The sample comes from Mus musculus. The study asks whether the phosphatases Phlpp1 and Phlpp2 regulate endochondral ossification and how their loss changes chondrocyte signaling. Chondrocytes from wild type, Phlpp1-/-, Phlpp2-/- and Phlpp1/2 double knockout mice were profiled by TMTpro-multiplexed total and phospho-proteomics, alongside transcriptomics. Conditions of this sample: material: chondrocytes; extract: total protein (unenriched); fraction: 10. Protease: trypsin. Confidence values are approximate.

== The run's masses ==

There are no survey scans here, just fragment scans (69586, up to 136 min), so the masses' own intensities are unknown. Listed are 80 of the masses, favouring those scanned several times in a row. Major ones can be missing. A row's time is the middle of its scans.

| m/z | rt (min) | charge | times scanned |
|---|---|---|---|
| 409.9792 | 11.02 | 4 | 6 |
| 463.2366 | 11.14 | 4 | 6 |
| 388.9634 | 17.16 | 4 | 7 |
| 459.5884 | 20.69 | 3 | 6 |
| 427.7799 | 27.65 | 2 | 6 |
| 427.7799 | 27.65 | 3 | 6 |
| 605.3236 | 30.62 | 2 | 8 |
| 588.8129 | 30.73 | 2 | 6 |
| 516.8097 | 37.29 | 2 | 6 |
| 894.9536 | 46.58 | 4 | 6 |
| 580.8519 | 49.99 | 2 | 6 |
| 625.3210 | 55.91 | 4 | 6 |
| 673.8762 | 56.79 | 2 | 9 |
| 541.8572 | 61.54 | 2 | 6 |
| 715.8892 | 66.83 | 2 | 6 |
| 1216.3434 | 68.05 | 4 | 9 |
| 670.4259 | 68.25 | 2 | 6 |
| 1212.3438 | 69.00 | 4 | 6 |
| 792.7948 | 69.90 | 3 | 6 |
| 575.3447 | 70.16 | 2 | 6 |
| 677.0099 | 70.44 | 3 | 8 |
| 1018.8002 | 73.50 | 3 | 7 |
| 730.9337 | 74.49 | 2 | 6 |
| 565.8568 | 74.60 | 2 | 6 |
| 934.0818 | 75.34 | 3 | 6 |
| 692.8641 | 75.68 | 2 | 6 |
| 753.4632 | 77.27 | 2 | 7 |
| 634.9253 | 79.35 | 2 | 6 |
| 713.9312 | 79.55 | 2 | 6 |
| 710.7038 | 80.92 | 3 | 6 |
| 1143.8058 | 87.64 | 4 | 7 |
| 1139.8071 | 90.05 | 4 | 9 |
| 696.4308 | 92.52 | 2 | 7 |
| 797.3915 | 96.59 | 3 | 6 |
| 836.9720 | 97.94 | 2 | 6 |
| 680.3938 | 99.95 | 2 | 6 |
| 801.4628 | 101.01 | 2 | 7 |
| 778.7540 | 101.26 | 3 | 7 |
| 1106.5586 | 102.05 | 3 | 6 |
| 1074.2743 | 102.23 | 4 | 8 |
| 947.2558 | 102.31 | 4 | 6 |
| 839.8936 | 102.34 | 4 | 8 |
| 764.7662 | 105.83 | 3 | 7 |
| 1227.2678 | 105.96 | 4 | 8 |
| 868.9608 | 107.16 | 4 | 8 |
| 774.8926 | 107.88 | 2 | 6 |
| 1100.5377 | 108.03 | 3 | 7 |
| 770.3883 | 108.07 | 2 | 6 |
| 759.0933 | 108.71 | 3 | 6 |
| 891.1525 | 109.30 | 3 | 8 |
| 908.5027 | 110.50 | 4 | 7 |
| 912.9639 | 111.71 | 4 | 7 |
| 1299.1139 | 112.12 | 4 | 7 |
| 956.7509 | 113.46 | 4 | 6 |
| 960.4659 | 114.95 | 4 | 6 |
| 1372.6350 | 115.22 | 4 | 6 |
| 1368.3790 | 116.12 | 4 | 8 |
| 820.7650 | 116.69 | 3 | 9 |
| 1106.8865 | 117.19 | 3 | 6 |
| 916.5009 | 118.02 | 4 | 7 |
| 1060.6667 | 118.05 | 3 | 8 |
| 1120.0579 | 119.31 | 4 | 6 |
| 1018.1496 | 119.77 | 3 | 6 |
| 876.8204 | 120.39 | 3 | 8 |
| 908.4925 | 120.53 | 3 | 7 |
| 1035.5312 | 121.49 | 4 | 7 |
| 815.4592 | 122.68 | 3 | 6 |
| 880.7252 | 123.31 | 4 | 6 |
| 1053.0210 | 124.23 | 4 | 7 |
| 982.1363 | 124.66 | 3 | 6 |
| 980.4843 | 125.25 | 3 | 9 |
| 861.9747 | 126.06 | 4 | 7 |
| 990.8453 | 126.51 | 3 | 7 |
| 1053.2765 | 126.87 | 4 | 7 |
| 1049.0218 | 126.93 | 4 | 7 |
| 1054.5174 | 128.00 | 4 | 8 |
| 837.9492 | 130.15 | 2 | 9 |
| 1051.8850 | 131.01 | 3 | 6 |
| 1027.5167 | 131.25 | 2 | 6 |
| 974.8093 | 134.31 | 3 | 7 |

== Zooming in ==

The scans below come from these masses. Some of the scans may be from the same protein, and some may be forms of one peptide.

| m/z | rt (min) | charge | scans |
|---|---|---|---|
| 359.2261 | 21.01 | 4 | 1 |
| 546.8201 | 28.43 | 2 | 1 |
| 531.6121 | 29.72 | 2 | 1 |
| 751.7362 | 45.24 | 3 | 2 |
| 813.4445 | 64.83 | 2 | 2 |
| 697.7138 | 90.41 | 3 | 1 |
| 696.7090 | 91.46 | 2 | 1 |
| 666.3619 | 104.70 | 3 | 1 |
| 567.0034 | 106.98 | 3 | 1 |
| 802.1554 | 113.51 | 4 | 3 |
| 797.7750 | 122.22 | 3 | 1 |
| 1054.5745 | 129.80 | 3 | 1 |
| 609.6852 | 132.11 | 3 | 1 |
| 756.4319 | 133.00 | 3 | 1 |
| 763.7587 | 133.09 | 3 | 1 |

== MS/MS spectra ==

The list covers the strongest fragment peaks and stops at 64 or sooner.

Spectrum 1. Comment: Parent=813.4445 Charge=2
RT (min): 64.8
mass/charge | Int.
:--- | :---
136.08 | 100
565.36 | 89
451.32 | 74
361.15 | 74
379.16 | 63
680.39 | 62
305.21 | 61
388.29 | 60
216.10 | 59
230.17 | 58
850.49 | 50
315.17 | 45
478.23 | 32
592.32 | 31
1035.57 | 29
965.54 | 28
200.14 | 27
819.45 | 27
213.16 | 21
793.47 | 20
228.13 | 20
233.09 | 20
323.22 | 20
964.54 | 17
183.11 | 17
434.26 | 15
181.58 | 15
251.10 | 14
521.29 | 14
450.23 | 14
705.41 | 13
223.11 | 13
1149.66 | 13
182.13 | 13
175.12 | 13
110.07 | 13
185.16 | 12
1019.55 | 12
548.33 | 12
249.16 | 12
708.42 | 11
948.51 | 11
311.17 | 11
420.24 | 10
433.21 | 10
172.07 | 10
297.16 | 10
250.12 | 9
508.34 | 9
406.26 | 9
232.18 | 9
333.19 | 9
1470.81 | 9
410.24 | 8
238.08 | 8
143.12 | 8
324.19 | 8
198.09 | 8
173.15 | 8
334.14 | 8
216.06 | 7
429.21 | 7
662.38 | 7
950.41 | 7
Ranking:
- YSQVLANGLDNK[TMTpro] (prob. 99%)
From: Small ribosomal subunit protein uS13 (Rps18, P62270)
Ion assignments:
- 136.08: immonium Y
- 565.36: y2
- 451.32: y1
- 361.15: b3-18
- 379.16: b3
- 680.39: y3
- 305.21: cleaved tag
- 216.10: internal SQ
- 850.49: y5
- 315.17: internal SQV
- 478.23: b4
- 1035.57: y7
- 200.14: internal QV-28
- 213.16: internal VL
- 793.47: y4
- 228.13: internal QV
- 233.09: b2-18
- 964.54: y6
- 251.10: b2
- 450.23: a4
- 223.11: a2
- 185.16: internal VL-28
- 548.33: y2-17
- 172.07: internal NG
- 297.16: internal SQV-18
- 198.09: internal SQ-18
- 662.38: y3-18

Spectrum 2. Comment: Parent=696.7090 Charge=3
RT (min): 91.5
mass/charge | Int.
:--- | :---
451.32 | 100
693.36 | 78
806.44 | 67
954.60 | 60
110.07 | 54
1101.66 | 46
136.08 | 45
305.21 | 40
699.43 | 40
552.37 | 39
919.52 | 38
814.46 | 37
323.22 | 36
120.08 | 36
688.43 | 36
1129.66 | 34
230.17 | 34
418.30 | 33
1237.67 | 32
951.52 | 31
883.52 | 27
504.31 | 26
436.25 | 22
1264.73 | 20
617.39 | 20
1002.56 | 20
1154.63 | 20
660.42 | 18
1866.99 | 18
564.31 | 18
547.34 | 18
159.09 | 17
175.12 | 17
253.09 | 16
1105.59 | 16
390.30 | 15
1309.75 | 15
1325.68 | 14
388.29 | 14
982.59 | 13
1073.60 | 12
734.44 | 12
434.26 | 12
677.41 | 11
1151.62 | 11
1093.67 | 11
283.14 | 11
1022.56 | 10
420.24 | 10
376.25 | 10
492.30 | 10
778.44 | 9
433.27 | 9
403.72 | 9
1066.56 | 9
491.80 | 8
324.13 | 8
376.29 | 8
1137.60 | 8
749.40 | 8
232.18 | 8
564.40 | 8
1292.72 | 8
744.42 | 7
Ranking:
- [TMTpro]-MQELLM[Oxidation]AHDFTK[TMTpro] (prob. 99%)
From: EH domain-containing protein 2 (Ehd2, Q8BH64)
Ion assignments:
- 451.32: y1
- 693.36: b3
- 806.44: b4
- 110.07: immonium H
- 305.21: cleaved tag
- 699.43: y3
- 552.37: y2
- 919.52: b5
- 814.46: y4
- 120.08: immonium F
- 951.52: y5
- 436.25: b1
- 1002.56: b6-64
- 564.31: b2
- 1105.59: y7-64
- 1325.68: b9-64
- 1073.60: b7-64
- 1022.56: y6
- 778.44: a4
- 1066.56: b6
- 324.13: internal AHD
- 1137.60: b7

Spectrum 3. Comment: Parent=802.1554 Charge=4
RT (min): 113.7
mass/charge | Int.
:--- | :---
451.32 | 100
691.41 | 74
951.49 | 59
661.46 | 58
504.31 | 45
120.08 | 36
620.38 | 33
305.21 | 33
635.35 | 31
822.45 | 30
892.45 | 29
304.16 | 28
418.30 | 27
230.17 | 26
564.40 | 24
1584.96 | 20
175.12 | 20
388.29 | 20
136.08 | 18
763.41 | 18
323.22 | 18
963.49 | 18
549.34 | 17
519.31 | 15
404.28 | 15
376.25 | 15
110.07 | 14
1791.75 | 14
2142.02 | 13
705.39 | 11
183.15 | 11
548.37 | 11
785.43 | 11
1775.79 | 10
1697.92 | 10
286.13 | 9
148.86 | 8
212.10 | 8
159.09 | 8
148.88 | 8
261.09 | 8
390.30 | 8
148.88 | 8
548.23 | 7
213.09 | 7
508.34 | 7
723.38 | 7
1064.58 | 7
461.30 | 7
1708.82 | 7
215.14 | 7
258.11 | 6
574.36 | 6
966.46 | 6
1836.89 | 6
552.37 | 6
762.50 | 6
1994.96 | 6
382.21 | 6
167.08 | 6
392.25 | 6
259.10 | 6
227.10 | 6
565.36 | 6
Ranking:
- [TMTpro]-LMAAMEIFSAQQQEDIK[TMTpro]DEDER (prob. 99%)
From: FAS-associated factor 1 (Faf1, P54731)
Ion assignments:
- 691.41: b4
- 951.49: b6
- 120.08: immonium F
- 620.38: b3
- 305.21: cleaved tag
- 822.45: b5
- 304.16: y2
- 418.30: b1
- 175.12: y1
- 549.34: b2
- 2142.02: y15
- 390.30: a1
- 548.23: y4
- 1064.58: b7
- 1708.82: y11
- 1836.89: y12
- 1994.96: y14

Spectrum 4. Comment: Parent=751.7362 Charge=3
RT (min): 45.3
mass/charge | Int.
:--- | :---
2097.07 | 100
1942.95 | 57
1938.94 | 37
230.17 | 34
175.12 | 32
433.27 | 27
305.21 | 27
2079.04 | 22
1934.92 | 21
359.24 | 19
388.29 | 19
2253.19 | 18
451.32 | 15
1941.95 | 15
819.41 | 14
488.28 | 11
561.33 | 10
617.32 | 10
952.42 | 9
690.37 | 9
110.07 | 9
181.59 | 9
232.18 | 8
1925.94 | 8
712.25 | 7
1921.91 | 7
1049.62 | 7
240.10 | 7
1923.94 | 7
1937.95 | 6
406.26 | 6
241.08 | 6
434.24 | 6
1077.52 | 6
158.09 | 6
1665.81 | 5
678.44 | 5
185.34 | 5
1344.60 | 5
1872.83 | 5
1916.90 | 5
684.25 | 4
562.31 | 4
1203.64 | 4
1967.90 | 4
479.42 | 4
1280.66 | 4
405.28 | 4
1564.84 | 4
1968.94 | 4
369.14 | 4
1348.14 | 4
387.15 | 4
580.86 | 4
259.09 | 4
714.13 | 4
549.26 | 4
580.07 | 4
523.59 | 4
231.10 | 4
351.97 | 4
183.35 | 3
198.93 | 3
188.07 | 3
Ranking:
- [TMTpro]-QQEEEQQK[TMTpro]EELAR (prob. 99%)
From: Targeting protein for Xklp2 (Tpx2, A2APB8)
Ion assignments:
- 175.12: y1
- 433.27: b1
- 305.21: cleaved tag
- 359.24: y3
- 2253.19: prec
- 819.41: b4
- 488.28: y4
- 561.33: b2
- 617.32: y5
- 690.37: b3
- 1049.62: y6
- 158.09: y1-17
- 405.28: a1
- 369.14: internal QEE-18
- 387.15: internal QEE

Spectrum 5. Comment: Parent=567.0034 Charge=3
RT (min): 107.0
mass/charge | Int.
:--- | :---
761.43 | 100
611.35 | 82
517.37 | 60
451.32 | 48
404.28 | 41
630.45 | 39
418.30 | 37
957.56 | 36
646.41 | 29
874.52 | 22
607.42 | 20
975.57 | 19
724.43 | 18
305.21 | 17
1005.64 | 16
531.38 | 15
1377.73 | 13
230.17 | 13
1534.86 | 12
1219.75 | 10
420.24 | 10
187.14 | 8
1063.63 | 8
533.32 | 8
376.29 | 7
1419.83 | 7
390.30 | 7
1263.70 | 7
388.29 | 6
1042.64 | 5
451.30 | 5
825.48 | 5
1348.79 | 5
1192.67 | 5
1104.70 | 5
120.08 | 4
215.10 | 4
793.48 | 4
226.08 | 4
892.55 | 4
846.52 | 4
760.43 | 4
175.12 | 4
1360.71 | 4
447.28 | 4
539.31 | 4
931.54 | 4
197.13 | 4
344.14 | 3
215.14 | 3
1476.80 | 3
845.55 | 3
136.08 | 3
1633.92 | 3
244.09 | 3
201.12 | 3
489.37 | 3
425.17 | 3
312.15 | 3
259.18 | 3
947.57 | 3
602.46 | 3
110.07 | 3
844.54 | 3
Ranking:
- [TMTpro]-ILDDLTLC[Carbamidomethyl]K[TMTpro] (prob. 99%)
From: Keratin, type I cuticular Ha5 (Krt35, Q497I4) (or a close relative), a common contaminant
Ion assignments:
- 761.43: b4
- 611.35: y2
- 451.32: y1
- 418.30: b1
- 957.56: b6-18
- 646.41: b3
- 874.52: b5
- 975.57: b6
- 724.43: y3
- 305.21: cleaved tag
- 531.38: b2
- 187.14: internal LT-28
- 390.30: a1
- 825.48: y4
- 846.52: a5
- 197.13: internal LT-18
- 344.14: internal LDD
- 215.14: internal LT
- 947.57: a6

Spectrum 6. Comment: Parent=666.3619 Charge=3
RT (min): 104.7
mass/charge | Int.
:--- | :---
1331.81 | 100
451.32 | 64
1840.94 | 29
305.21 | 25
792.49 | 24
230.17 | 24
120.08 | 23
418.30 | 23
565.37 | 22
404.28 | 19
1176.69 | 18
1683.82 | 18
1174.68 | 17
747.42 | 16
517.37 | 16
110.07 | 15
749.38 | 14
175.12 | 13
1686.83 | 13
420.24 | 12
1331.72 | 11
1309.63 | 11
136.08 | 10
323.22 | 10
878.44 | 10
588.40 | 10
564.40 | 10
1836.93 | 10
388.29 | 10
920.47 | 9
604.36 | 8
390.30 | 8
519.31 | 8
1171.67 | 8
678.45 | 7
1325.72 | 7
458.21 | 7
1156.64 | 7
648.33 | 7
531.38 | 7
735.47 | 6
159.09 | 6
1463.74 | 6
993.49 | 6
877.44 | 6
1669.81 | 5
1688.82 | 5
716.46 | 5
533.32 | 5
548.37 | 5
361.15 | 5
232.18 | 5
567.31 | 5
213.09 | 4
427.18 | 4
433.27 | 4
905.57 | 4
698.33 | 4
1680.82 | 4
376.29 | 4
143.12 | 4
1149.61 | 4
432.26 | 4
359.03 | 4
Ranking:
- [TMTpro]-LDISDEFSEAIK[TMTpro] plus a sodium ion in place of a proton (+21.982 Da), site not determined (prob. 40%)
From: EH domain-containing protein 4 (Ehd4, Q9EQP2), if the peptide is right
Ion assignments:
- 451.32: y1
- 305.21: cleaved tag
- 120.08: immonium F
- 418.30: b1
- 564.40: y2
- 390.30: a1
- 533.32: b2
- 1149.61: y7

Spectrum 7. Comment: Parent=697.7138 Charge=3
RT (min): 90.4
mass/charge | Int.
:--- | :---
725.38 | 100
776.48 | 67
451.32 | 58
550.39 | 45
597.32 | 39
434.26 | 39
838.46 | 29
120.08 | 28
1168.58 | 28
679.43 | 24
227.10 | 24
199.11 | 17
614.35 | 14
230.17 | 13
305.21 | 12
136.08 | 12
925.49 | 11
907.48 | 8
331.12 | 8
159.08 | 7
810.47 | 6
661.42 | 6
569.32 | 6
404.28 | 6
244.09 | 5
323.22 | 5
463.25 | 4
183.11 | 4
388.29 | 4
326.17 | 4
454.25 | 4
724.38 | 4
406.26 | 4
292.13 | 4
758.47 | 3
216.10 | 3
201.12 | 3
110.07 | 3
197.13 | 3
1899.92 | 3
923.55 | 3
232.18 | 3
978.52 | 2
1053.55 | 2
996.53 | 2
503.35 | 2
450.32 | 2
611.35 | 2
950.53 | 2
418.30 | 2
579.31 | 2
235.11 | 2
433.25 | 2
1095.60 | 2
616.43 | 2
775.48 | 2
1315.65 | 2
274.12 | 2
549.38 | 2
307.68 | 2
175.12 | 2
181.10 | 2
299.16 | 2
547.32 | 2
Ranking:
- [TMTpro]-EYQISAGDFPEVK[TMTpro] (prob. 99%)
From: EH domain-containing protein 4 (Ehd4, Q9EQP2)
Ion assignments:
- 725.38: b3
- 776.48: y4
- 451.32: y1
- 550.39: y2
- 597.32: b2
- 434.26: b1
- 838.46: b4
- 120.08: immonium F
- 1168.58: b8
- 679.43: y3
- 227.10: internal PE
- 199.11: internal PE-28
- 305.21: cleaved tag
- 136.08: immonium Y
- 925.49: b5
- 907.48: b5-18
- 331.12: internal SAGD
- 159.08: internal SA
- 810.47: a4
- 661.42: y3-18
- 569.32: a2
- 244.09: internal AGD
- 183.11: internal IS-18
- 326.17: internal PEV
- 406.26: a1
- 292.13: internal YQ
- 758.47: y4-18
- 216.10: internal SAG
- 201.12: internal IS
- 923.55: y5
- 978.52: b6-18
- 1053.55: b7
- 996.53: b6
- 579.31: b2-18
- 1095.60: y7
- 1315.65: b9

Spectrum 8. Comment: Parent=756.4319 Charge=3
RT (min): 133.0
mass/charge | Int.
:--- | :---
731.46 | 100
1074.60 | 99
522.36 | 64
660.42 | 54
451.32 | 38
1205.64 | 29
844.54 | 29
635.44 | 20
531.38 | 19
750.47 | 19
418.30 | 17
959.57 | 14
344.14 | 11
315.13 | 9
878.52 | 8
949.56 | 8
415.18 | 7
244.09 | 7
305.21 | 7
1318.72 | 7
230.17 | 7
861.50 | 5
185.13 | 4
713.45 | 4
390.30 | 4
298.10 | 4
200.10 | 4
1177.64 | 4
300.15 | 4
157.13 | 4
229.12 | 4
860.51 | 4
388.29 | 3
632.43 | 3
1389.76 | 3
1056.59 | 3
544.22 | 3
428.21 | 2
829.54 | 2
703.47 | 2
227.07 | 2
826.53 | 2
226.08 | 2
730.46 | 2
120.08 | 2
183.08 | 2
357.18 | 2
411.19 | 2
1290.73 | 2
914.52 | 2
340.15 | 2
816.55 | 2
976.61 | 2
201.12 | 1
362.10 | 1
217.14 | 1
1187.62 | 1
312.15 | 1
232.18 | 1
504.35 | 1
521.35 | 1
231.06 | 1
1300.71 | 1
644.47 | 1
Ranking:
- [TMTpro]-LLEALDDMLAQDIAK[TMTpro] (prob. 99%)
From: EH domain-containing protein 2 (Ehd2, Q8BH64)
Ion assignments:
- 731.46: b4
- 1074.60: b7
- 522.36: y2
- 660.42: b3
- 451.32: y1
- 1205.64: b8
- 844.54: b5
- 635.44: y3
- 531.38: b2
- 750.47: y4
- 418.30: b1
- 959.57: b6
- 344.14: internal LDD
- 315.13: internal AQD
- 878.52: y5
- 949.56: y6
- 415.18: internal ALDD
- 244.09: internal QD
- 305.21: cleaved tag
- 1318.72: b9
- 861.50: y5-17
- 185.13: internal AL
- 713.45: b4-18
- 390.30: a1
- 200.10: internal AQ
- 1177.64: a8
- 300.15: internal ALD
- 157.13: internal AL-28
- 229.12: internal LD
- 860.51: y5-18
- 632.43: a3
- 1389.76: b10
- 1056.59: b7-18
- 428.21: internal LAQD
- 703.47: a4
- 826.53: b5-18
- 357.18: internal QDI
- 1290.73: a9
- 816.55: a5
- 201.12: internal LD-28
- 362.10: internal DDM
- 1187.62: b8-18
- 504.35: y2-18
- 231.06: internal DD
- 1300.71: b9-18

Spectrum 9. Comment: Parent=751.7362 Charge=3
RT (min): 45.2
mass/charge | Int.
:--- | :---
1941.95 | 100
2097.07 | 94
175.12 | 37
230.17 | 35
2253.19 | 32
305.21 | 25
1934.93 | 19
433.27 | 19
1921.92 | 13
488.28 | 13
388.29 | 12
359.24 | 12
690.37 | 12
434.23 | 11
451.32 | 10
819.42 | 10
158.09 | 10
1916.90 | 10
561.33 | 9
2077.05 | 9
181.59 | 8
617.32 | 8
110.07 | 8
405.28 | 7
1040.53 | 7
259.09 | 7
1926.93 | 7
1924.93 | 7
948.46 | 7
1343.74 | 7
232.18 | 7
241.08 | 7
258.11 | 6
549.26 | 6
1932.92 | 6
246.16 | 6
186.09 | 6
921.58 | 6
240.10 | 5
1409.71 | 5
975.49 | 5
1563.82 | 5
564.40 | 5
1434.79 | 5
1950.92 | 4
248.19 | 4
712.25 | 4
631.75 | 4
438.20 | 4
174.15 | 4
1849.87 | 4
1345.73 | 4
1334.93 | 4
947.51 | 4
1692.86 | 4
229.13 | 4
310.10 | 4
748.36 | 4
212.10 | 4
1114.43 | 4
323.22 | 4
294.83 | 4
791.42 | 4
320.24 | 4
Same precursor as scan 4 and at about the same time. Shared peaks include that scan's b1, b2, b3, b4, y1, y3, y4 and y5.
Ranking:
- [TMTpro]-QQEEEQQK[TMTpro]EELAR (prob. 99%)
From: Targeting protein for Xklp2 (Tpx2, A2APB8)
Ion assignments:
- 175.12: y1
- 2253.19: prec
- 305.21: cleaved tag
- 433.27: b1
- 488.28: y4
- 359.24: y3
- 690.37: b3
- 819.42: b4
- 158.09: y1-17
- 561.33: b2
- 617.32: y5
- 405.28: a1
- 948.46: b5
- 246.16: y2
- 1563.82: y10
- 1434.79: y9
- 1692.86: y11
- 229.13: y2-17
- 791.42: a4

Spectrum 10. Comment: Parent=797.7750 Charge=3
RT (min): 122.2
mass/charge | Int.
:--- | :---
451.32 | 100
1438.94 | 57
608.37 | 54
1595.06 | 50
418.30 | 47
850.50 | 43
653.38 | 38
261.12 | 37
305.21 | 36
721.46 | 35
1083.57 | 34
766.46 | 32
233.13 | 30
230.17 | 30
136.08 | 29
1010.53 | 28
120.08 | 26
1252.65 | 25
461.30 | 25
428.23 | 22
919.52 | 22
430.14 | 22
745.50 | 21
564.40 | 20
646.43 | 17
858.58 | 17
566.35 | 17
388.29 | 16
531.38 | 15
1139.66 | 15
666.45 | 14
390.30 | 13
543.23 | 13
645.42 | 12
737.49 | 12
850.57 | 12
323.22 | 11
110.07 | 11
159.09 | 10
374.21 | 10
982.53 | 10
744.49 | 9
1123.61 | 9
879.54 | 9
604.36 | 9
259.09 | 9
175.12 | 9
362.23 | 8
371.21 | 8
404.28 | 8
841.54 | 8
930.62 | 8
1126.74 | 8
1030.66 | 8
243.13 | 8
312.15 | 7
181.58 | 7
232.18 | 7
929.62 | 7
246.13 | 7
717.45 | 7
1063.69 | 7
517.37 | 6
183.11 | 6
Ranking:
- [TMTpro]-GVFLEC[Carbamidomethyl]LEPYILSDK[TMTpro] (prob. 99%)
From: Vacuolar protein sorting-associated protein 8 homolog (Vps8, Q0P5W1)
Ion assignments:
- 451.32: y1
- 608.37: b3
- 850.50: b5
- 653.38: y3
- 305.21: cleaved tag
- 721.46: b4
- 766.46: y4
- 136.08: immonium Y
- 1010.53: b6
- 120.08: immonium F
- 1252.65: b8
- 461.30: b2
- 566.35: y2
- 1139.66: y7
- 374.21: internal PYI
- 982.53: a6
- 1123.61: b7
- 879.54: y5
- 362.23: b1

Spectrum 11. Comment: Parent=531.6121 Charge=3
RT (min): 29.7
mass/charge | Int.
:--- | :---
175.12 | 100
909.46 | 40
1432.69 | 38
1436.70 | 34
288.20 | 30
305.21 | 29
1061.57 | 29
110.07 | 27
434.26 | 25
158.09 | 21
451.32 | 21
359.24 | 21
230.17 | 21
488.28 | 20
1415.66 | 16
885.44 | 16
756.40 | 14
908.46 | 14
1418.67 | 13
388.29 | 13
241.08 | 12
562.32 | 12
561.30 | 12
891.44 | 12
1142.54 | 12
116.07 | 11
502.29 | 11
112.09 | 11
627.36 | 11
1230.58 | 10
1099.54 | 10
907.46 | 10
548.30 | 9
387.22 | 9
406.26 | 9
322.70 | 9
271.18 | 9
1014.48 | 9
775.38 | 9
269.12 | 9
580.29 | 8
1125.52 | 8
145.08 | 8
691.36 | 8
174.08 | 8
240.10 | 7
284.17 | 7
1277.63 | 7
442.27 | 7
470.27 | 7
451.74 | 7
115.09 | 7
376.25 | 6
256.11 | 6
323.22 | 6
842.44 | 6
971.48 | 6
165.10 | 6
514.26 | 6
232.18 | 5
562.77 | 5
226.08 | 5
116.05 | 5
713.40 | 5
Ranking:
- [TMTpro]-EQEEEREAIR (prob. 99%)
From: FAS-associated factor 1 (Faf1, P54731)
Ion assignments:
- 175.12: y1
- 288.20: y2
- 305.21: cleaved tag
- 434.26: b1
- 158.09: y1-17
- 359.24: y3
- 488.28: y4
- 885.44: y7-17
- 756.40: y6-17
- 562.32: b2
- 1142.54: y9-17
- 112.09: immonium R-17
- 627.36: y5-17
- 387.22: y6^2
- 406.26: a1
- 322.70: y5^2
- 271.18: y2-17
- 1014.48: y8-17
- 580.29: y9^2
- 691.36: b3
- 470.27: y4-18
- 451.74: y7^2

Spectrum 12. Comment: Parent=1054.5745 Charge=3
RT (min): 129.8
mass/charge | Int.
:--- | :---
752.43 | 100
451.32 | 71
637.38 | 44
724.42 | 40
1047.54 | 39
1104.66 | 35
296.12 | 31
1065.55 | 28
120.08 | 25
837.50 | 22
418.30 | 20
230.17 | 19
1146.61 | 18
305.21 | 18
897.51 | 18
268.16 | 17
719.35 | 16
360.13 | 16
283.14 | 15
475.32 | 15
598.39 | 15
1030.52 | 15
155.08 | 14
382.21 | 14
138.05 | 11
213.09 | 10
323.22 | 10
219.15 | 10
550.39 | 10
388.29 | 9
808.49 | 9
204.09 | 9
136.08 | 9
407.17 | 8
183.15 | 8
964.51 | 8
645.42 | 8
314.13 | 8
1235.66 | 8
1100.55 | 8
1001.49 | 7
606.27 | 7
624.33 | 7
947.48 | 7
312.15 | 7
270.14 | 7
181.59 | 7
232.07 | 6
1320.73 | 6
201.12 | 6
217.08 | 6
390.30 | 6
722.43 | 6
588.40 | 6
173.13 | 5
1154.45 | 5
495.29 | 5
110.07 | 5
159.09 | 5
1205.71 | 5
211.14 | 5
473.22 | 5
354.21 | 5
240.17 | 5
Ranking:
- FVC[Carbamidomethyl]AQLPNAVLESISVIDTPGILSGEK[TMTpro] (prob. 90%)
From: EH domain-containing protein 3 (Ehd3, Q9QXY6)
Ion assignments:
- 451.32: y1
- 637.38: y3
- 724.42: y4
- 1104.66: y8
- 296.12: internal DTP-18
- 120.08: immonium F
- 837.50: y5
- 305.21: cleaved tag
- 268.16: internal PGI
- 719.35: b6
- 360.13: internal C[Carbamidomethyl]AQ
- 283.14: internal PNA
- 382.21: internal PNAV
- 219.15: a2
- 407.17: b3
- 314.13: internal DTP
- 1100.55: b10
- 1001.49: b9
- 606.27: b5
- 624.33: internal PNAVLE
- 1320.73: y10
- 495.29: internal PNAVL
- 1205.71: y9
- 473.22: internal C[Carbamidomethyl]AQL

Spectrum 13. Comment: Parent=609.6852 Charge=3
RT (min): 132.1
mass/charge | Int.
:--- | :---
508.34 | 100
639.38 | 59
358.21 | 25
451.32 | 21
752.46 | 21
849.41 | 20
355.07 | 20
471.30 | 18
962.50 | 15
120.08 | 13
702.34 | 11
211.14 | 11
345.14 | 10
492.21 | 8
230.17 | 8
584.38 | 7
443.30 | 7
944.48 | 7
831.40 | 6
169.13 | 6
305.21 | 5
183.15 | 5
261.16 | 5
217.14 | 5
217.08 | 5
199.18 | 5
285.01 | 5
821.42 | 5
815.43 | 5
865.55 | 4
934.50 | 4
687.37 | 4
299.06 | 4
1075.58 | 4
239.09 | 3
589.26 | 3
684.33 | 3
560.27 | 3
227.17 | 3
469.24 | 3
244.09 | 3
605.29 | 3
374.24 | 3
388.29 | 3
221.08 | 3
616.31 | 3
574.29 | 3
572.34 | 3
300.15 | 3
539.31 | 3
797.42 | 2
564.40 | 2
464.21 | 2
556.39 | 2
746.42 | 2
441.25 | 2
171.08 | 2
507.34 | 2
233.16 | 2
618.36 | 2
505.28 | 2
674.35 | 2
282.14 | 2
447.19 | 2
Ranking:
- TDQFPLFLIIMGK[TMTpro] (prob. 99%)
From: FAS-associated factor 1 (Faf1, P54731)
Ion assignments:
- 508.34: y2
- 639.38: y3
- 358.21: internal FPL
- 451.32: y1
- 752.46: y4
- 849.41: b7
- 471.30: internal PLFL
- 962.50: b8
- 120.08: immonium F
- 702.34: b6
- 211.14: internal PL
- 345.14: b3
- 492.21: b4
- 584.38: internal PLFLI
- 944.48: b8-18
- 831.40: b7-18
- 305.21: cleaved tag
- 183.15: internal PL-28
- 261.16: internal LF
- 217.08: b2
- 199.18: internal LI-28
- 821.42: a7
- 865.55: y5
- 934.50: a8
- 1075.58: b9
- 589.26: b5
- 684.33: b6-18
- 227.17: internal LI
- 244.09: internal DQ
- 374.24: internal LFL
- 464.21: a4
- 233.16: internal LF-28
- 505.28: internal FPLF
- 674.35: a6

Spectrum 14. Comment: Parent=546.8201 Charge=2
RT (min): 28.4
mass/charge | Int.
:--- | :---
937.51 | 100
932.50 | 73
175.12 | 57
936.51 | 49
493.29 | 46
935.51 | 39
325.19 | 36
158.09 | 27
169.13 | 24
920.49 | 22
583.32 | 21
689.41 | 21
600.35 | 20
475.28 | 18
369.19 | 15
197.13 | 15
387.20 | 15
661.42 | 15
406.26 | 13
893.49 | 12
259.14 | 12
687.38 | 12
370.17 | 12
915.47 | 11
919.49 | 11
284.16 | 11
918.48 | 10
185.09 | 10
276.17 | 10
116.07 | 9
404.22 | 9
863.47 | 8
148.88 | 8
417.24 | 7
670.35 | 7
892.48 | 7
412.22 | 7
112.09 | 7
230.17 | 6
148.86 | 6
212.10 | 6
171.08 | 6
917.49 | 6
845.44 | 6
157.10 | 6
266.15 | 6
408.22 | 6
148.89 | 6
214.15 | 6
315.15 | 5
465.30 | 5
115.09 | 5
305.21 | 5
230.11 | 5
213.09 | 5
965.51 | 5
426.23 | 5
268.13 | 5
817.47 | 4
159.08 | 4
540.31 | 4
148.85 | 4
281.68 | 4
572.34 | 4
Ranking:
- [TMTpro]-TSPVQTR (prob. 99%)
From: FAS-associated factor 1 (Faf1, P54731)
Ion assignments:
- 175.12: y1
- 493.29: b2
- 325.19: internal PVQ
- 158.09: y1-17
- 583.32: y5-17
- 689.41: b4
- 600.35: y5
- 475.28: b2-18
- 387.20: y3-17
- 661.42: a4
- 406.26: b1
- 259.14: y2-17
- 687.38: y6
- 284.16: internal SPV
- 276.17: y2
- 404.22: y3
- 670.35: y6-17
- 412.22: internal SPVQ
- 112.09: immonium R-17
- 266.15: internal SPV-18
- 465.30: a2
- 305.21: cleaved tag
- 426.23: internal PVQT
- 817.47: b5
- 572.34: b3-18

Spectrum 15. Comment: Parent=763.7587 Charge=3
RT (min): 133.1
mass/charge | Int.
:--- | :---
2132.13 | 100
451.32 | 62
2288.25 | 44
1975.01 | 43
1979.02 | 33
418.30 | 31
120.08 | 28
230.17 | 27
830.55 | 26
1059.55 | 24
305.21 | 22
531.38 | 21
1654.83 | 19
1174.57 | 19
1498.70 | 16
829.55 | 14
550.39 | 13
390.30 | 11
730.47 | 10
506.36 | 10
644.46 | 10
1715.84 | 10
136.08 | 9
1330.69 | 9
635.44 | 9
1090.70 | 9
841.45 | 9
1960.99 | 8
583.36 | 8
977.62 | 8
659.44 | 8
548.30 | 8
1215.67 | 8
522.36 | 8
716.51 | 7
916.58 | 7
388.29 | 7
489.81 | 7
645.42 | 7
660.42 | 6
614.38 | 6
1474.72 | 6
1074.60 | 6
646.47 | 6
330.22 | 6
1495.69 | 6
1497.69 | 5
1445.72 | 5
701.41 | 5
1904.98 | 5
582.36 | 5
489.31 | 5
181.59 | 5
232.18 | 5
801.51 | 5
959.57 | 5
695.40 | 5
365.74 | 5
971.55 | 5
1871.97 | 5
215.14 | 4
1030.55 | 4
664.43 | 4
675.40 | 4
Relative to scan 8, this peptide measures about 21.98 Da heavier. The peaks in common include scan 8's b1, b2, b3, b6, b7, y1, y2 and y3. Moved by the same mass: that scan's y6 to 971.55.
Ranking:
- [TMTpro]-LLEALDDMLAQDIAK[TMTpro] with a sodium ion in place of a proton (+21.982 Da); the site is not settled (prob. 90%)
From: EH domain-containing protein 2 (Ehd2, Q8BH64)
Ion assignments:
- 451.32: y1
- 418.30: b1
- 305.21: cleaved tag
- 531.38: b2
- 1654.83: b12
- 390.30: a1
- 1330.69: y9
- 635.44: y3
- 1215.67: y8
- 522.36: y2
- 660.42: b3
- 1074.60: b7
- 1445.72: y10
- 959.57: b6
- 971.55: y6
- 1871.97: y14

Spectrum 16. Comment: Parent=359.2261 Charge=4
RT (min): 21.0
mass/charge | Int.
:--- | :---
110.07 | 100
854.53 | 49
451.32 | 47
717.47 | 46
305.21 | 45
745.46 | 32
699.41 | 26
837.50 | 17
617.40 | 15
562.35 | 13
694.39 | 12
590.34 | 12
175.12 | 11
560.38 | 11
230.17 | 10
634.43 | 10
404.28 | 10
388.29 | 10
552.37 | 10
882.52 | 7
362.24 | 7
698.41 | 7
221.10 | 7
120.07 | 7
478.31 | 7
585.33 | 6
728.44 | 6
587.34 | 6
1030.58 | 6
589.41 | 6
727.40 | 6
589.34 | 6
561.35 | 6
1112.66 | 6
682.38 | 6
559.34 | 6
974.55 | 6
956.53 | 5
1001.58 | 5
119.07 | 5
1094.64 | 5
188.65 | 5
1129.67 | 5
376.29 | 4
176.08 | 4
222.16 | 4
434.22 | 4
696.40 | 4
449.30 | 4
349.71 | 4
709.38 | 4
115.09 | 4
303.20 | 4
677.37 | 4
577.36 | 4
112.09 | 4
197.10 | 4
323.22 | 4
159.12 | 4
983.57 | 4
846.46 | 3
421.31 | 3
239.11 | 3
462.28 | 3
Ranking:
- [TMTpro]-VRGQHTK[TMTpro] (prob. 99%)
From: Small ribosomal subunit protein uS13 (Rps18, P62270)
Ion assignments:
- 110.07: immonium H
- 854.53: a5
- 451.32: y1
- 717.47: a4
- 305.21: cleaved tag
- 745.46: b4
- 617.40: b3
- 560.38: b2
- 404.28: b1
- 552.37: y2
- 882.52: b5
- 728.44: b4-17
- 589.41: a3
- 376.29: a1
- 112.09: immonium R-17
- 983.57: b6

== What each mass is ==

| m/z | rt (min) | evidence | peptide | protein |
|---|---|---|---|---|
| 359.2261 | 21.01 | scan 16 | [TMTpro]-VRGQHTK[TMTpro] | Rps18 |
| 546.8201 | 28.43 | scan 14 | [TMTpro]-TSPVQTR | Faf1 |
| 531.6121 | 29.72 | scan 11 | [TMTpro]-EQEEEREAIR | Faf1 |
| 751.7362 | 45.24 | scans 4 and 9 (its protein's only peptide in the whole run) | [TMTpro]-QQEEEQQK[TMTpro]EELAR | Tpx2 (rests on one peptide) |
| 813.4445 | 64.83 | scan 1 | YSQVLANGLDNK[TMTpro] | Rps18 |
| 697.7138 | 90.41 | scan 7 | [TMTpro]-EYQISAGDFPEVK[TMTpro] | Ehd4 |
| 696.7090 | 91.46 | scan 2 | [TMTpro]-MQELLM[Oxidation]AHDFTK[TMTpro] | Ehd2 |
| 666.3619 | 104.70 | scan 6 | [TMTpro]-LDISDEFSEAIK[TMTpro] plus a sodium ion in place of a proton (+21.982 Da), site not determined (only a guess) | Ehd4, if the peptide is right |
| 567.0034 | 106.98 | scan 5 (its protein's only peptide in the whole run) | [TMTpro]-ILDDLTLC[Carbamidomethyl]K[TMTpro] | Krt35 (or a close relative), a contaminant (rests on one peptide) |
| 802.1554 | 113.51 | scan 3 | [TMTpro]-LMAAMEIFSAQQQEDIK[TMTpro]DEDER | Faf1 |
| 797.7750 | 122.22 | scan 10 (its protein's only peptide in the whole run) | [TMTpro]-GVFLEC[Carbamidomethyl]LEPYILSDK[TMTpro] | Vps8 (rests on one peptide) |
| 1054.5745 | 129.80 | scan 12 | FVC[Carbamidomethyl]AQLPNAVLESISVIDTPGILSGEK[TMTpro] | Ehd3 |
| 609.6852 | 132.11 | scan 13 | TDQFPLFLIIMGK[TMTpro] | Faf1 |
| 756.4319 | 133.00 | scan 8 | [TMTpro]-LLEALDDMLAQDIAK[TMTpro] | Ehd2 |
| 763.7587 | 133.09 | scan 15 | [TMTpro]-LLEALDDMLAQDIAK[TMTpro] with a sodium ion in place of a proton (+21.982 Da) (unlocalised) | Ehd2 |

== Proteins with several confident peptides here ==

- Scans 1 and 16: 2 peptides of Small ribosomal subunit protein uS13 (Rps18, P62270). These scans cover residues 95-106 and 131-137 of its 152 residues.
- Scans 2, 8 and 15: 2 peptides of EH domain-containing protein 2 (Ehd2, Q8BH64). These scans cover residues 359-370 and 378-392 of its 543 residues.
- Scans 3, 11, 13 and 14: 4 peptides of FAS-associated factor 1 (Faf1, P54731). These scans cover residues 268-274, 444-456, 479-500 and 544-553 of its 649 residues.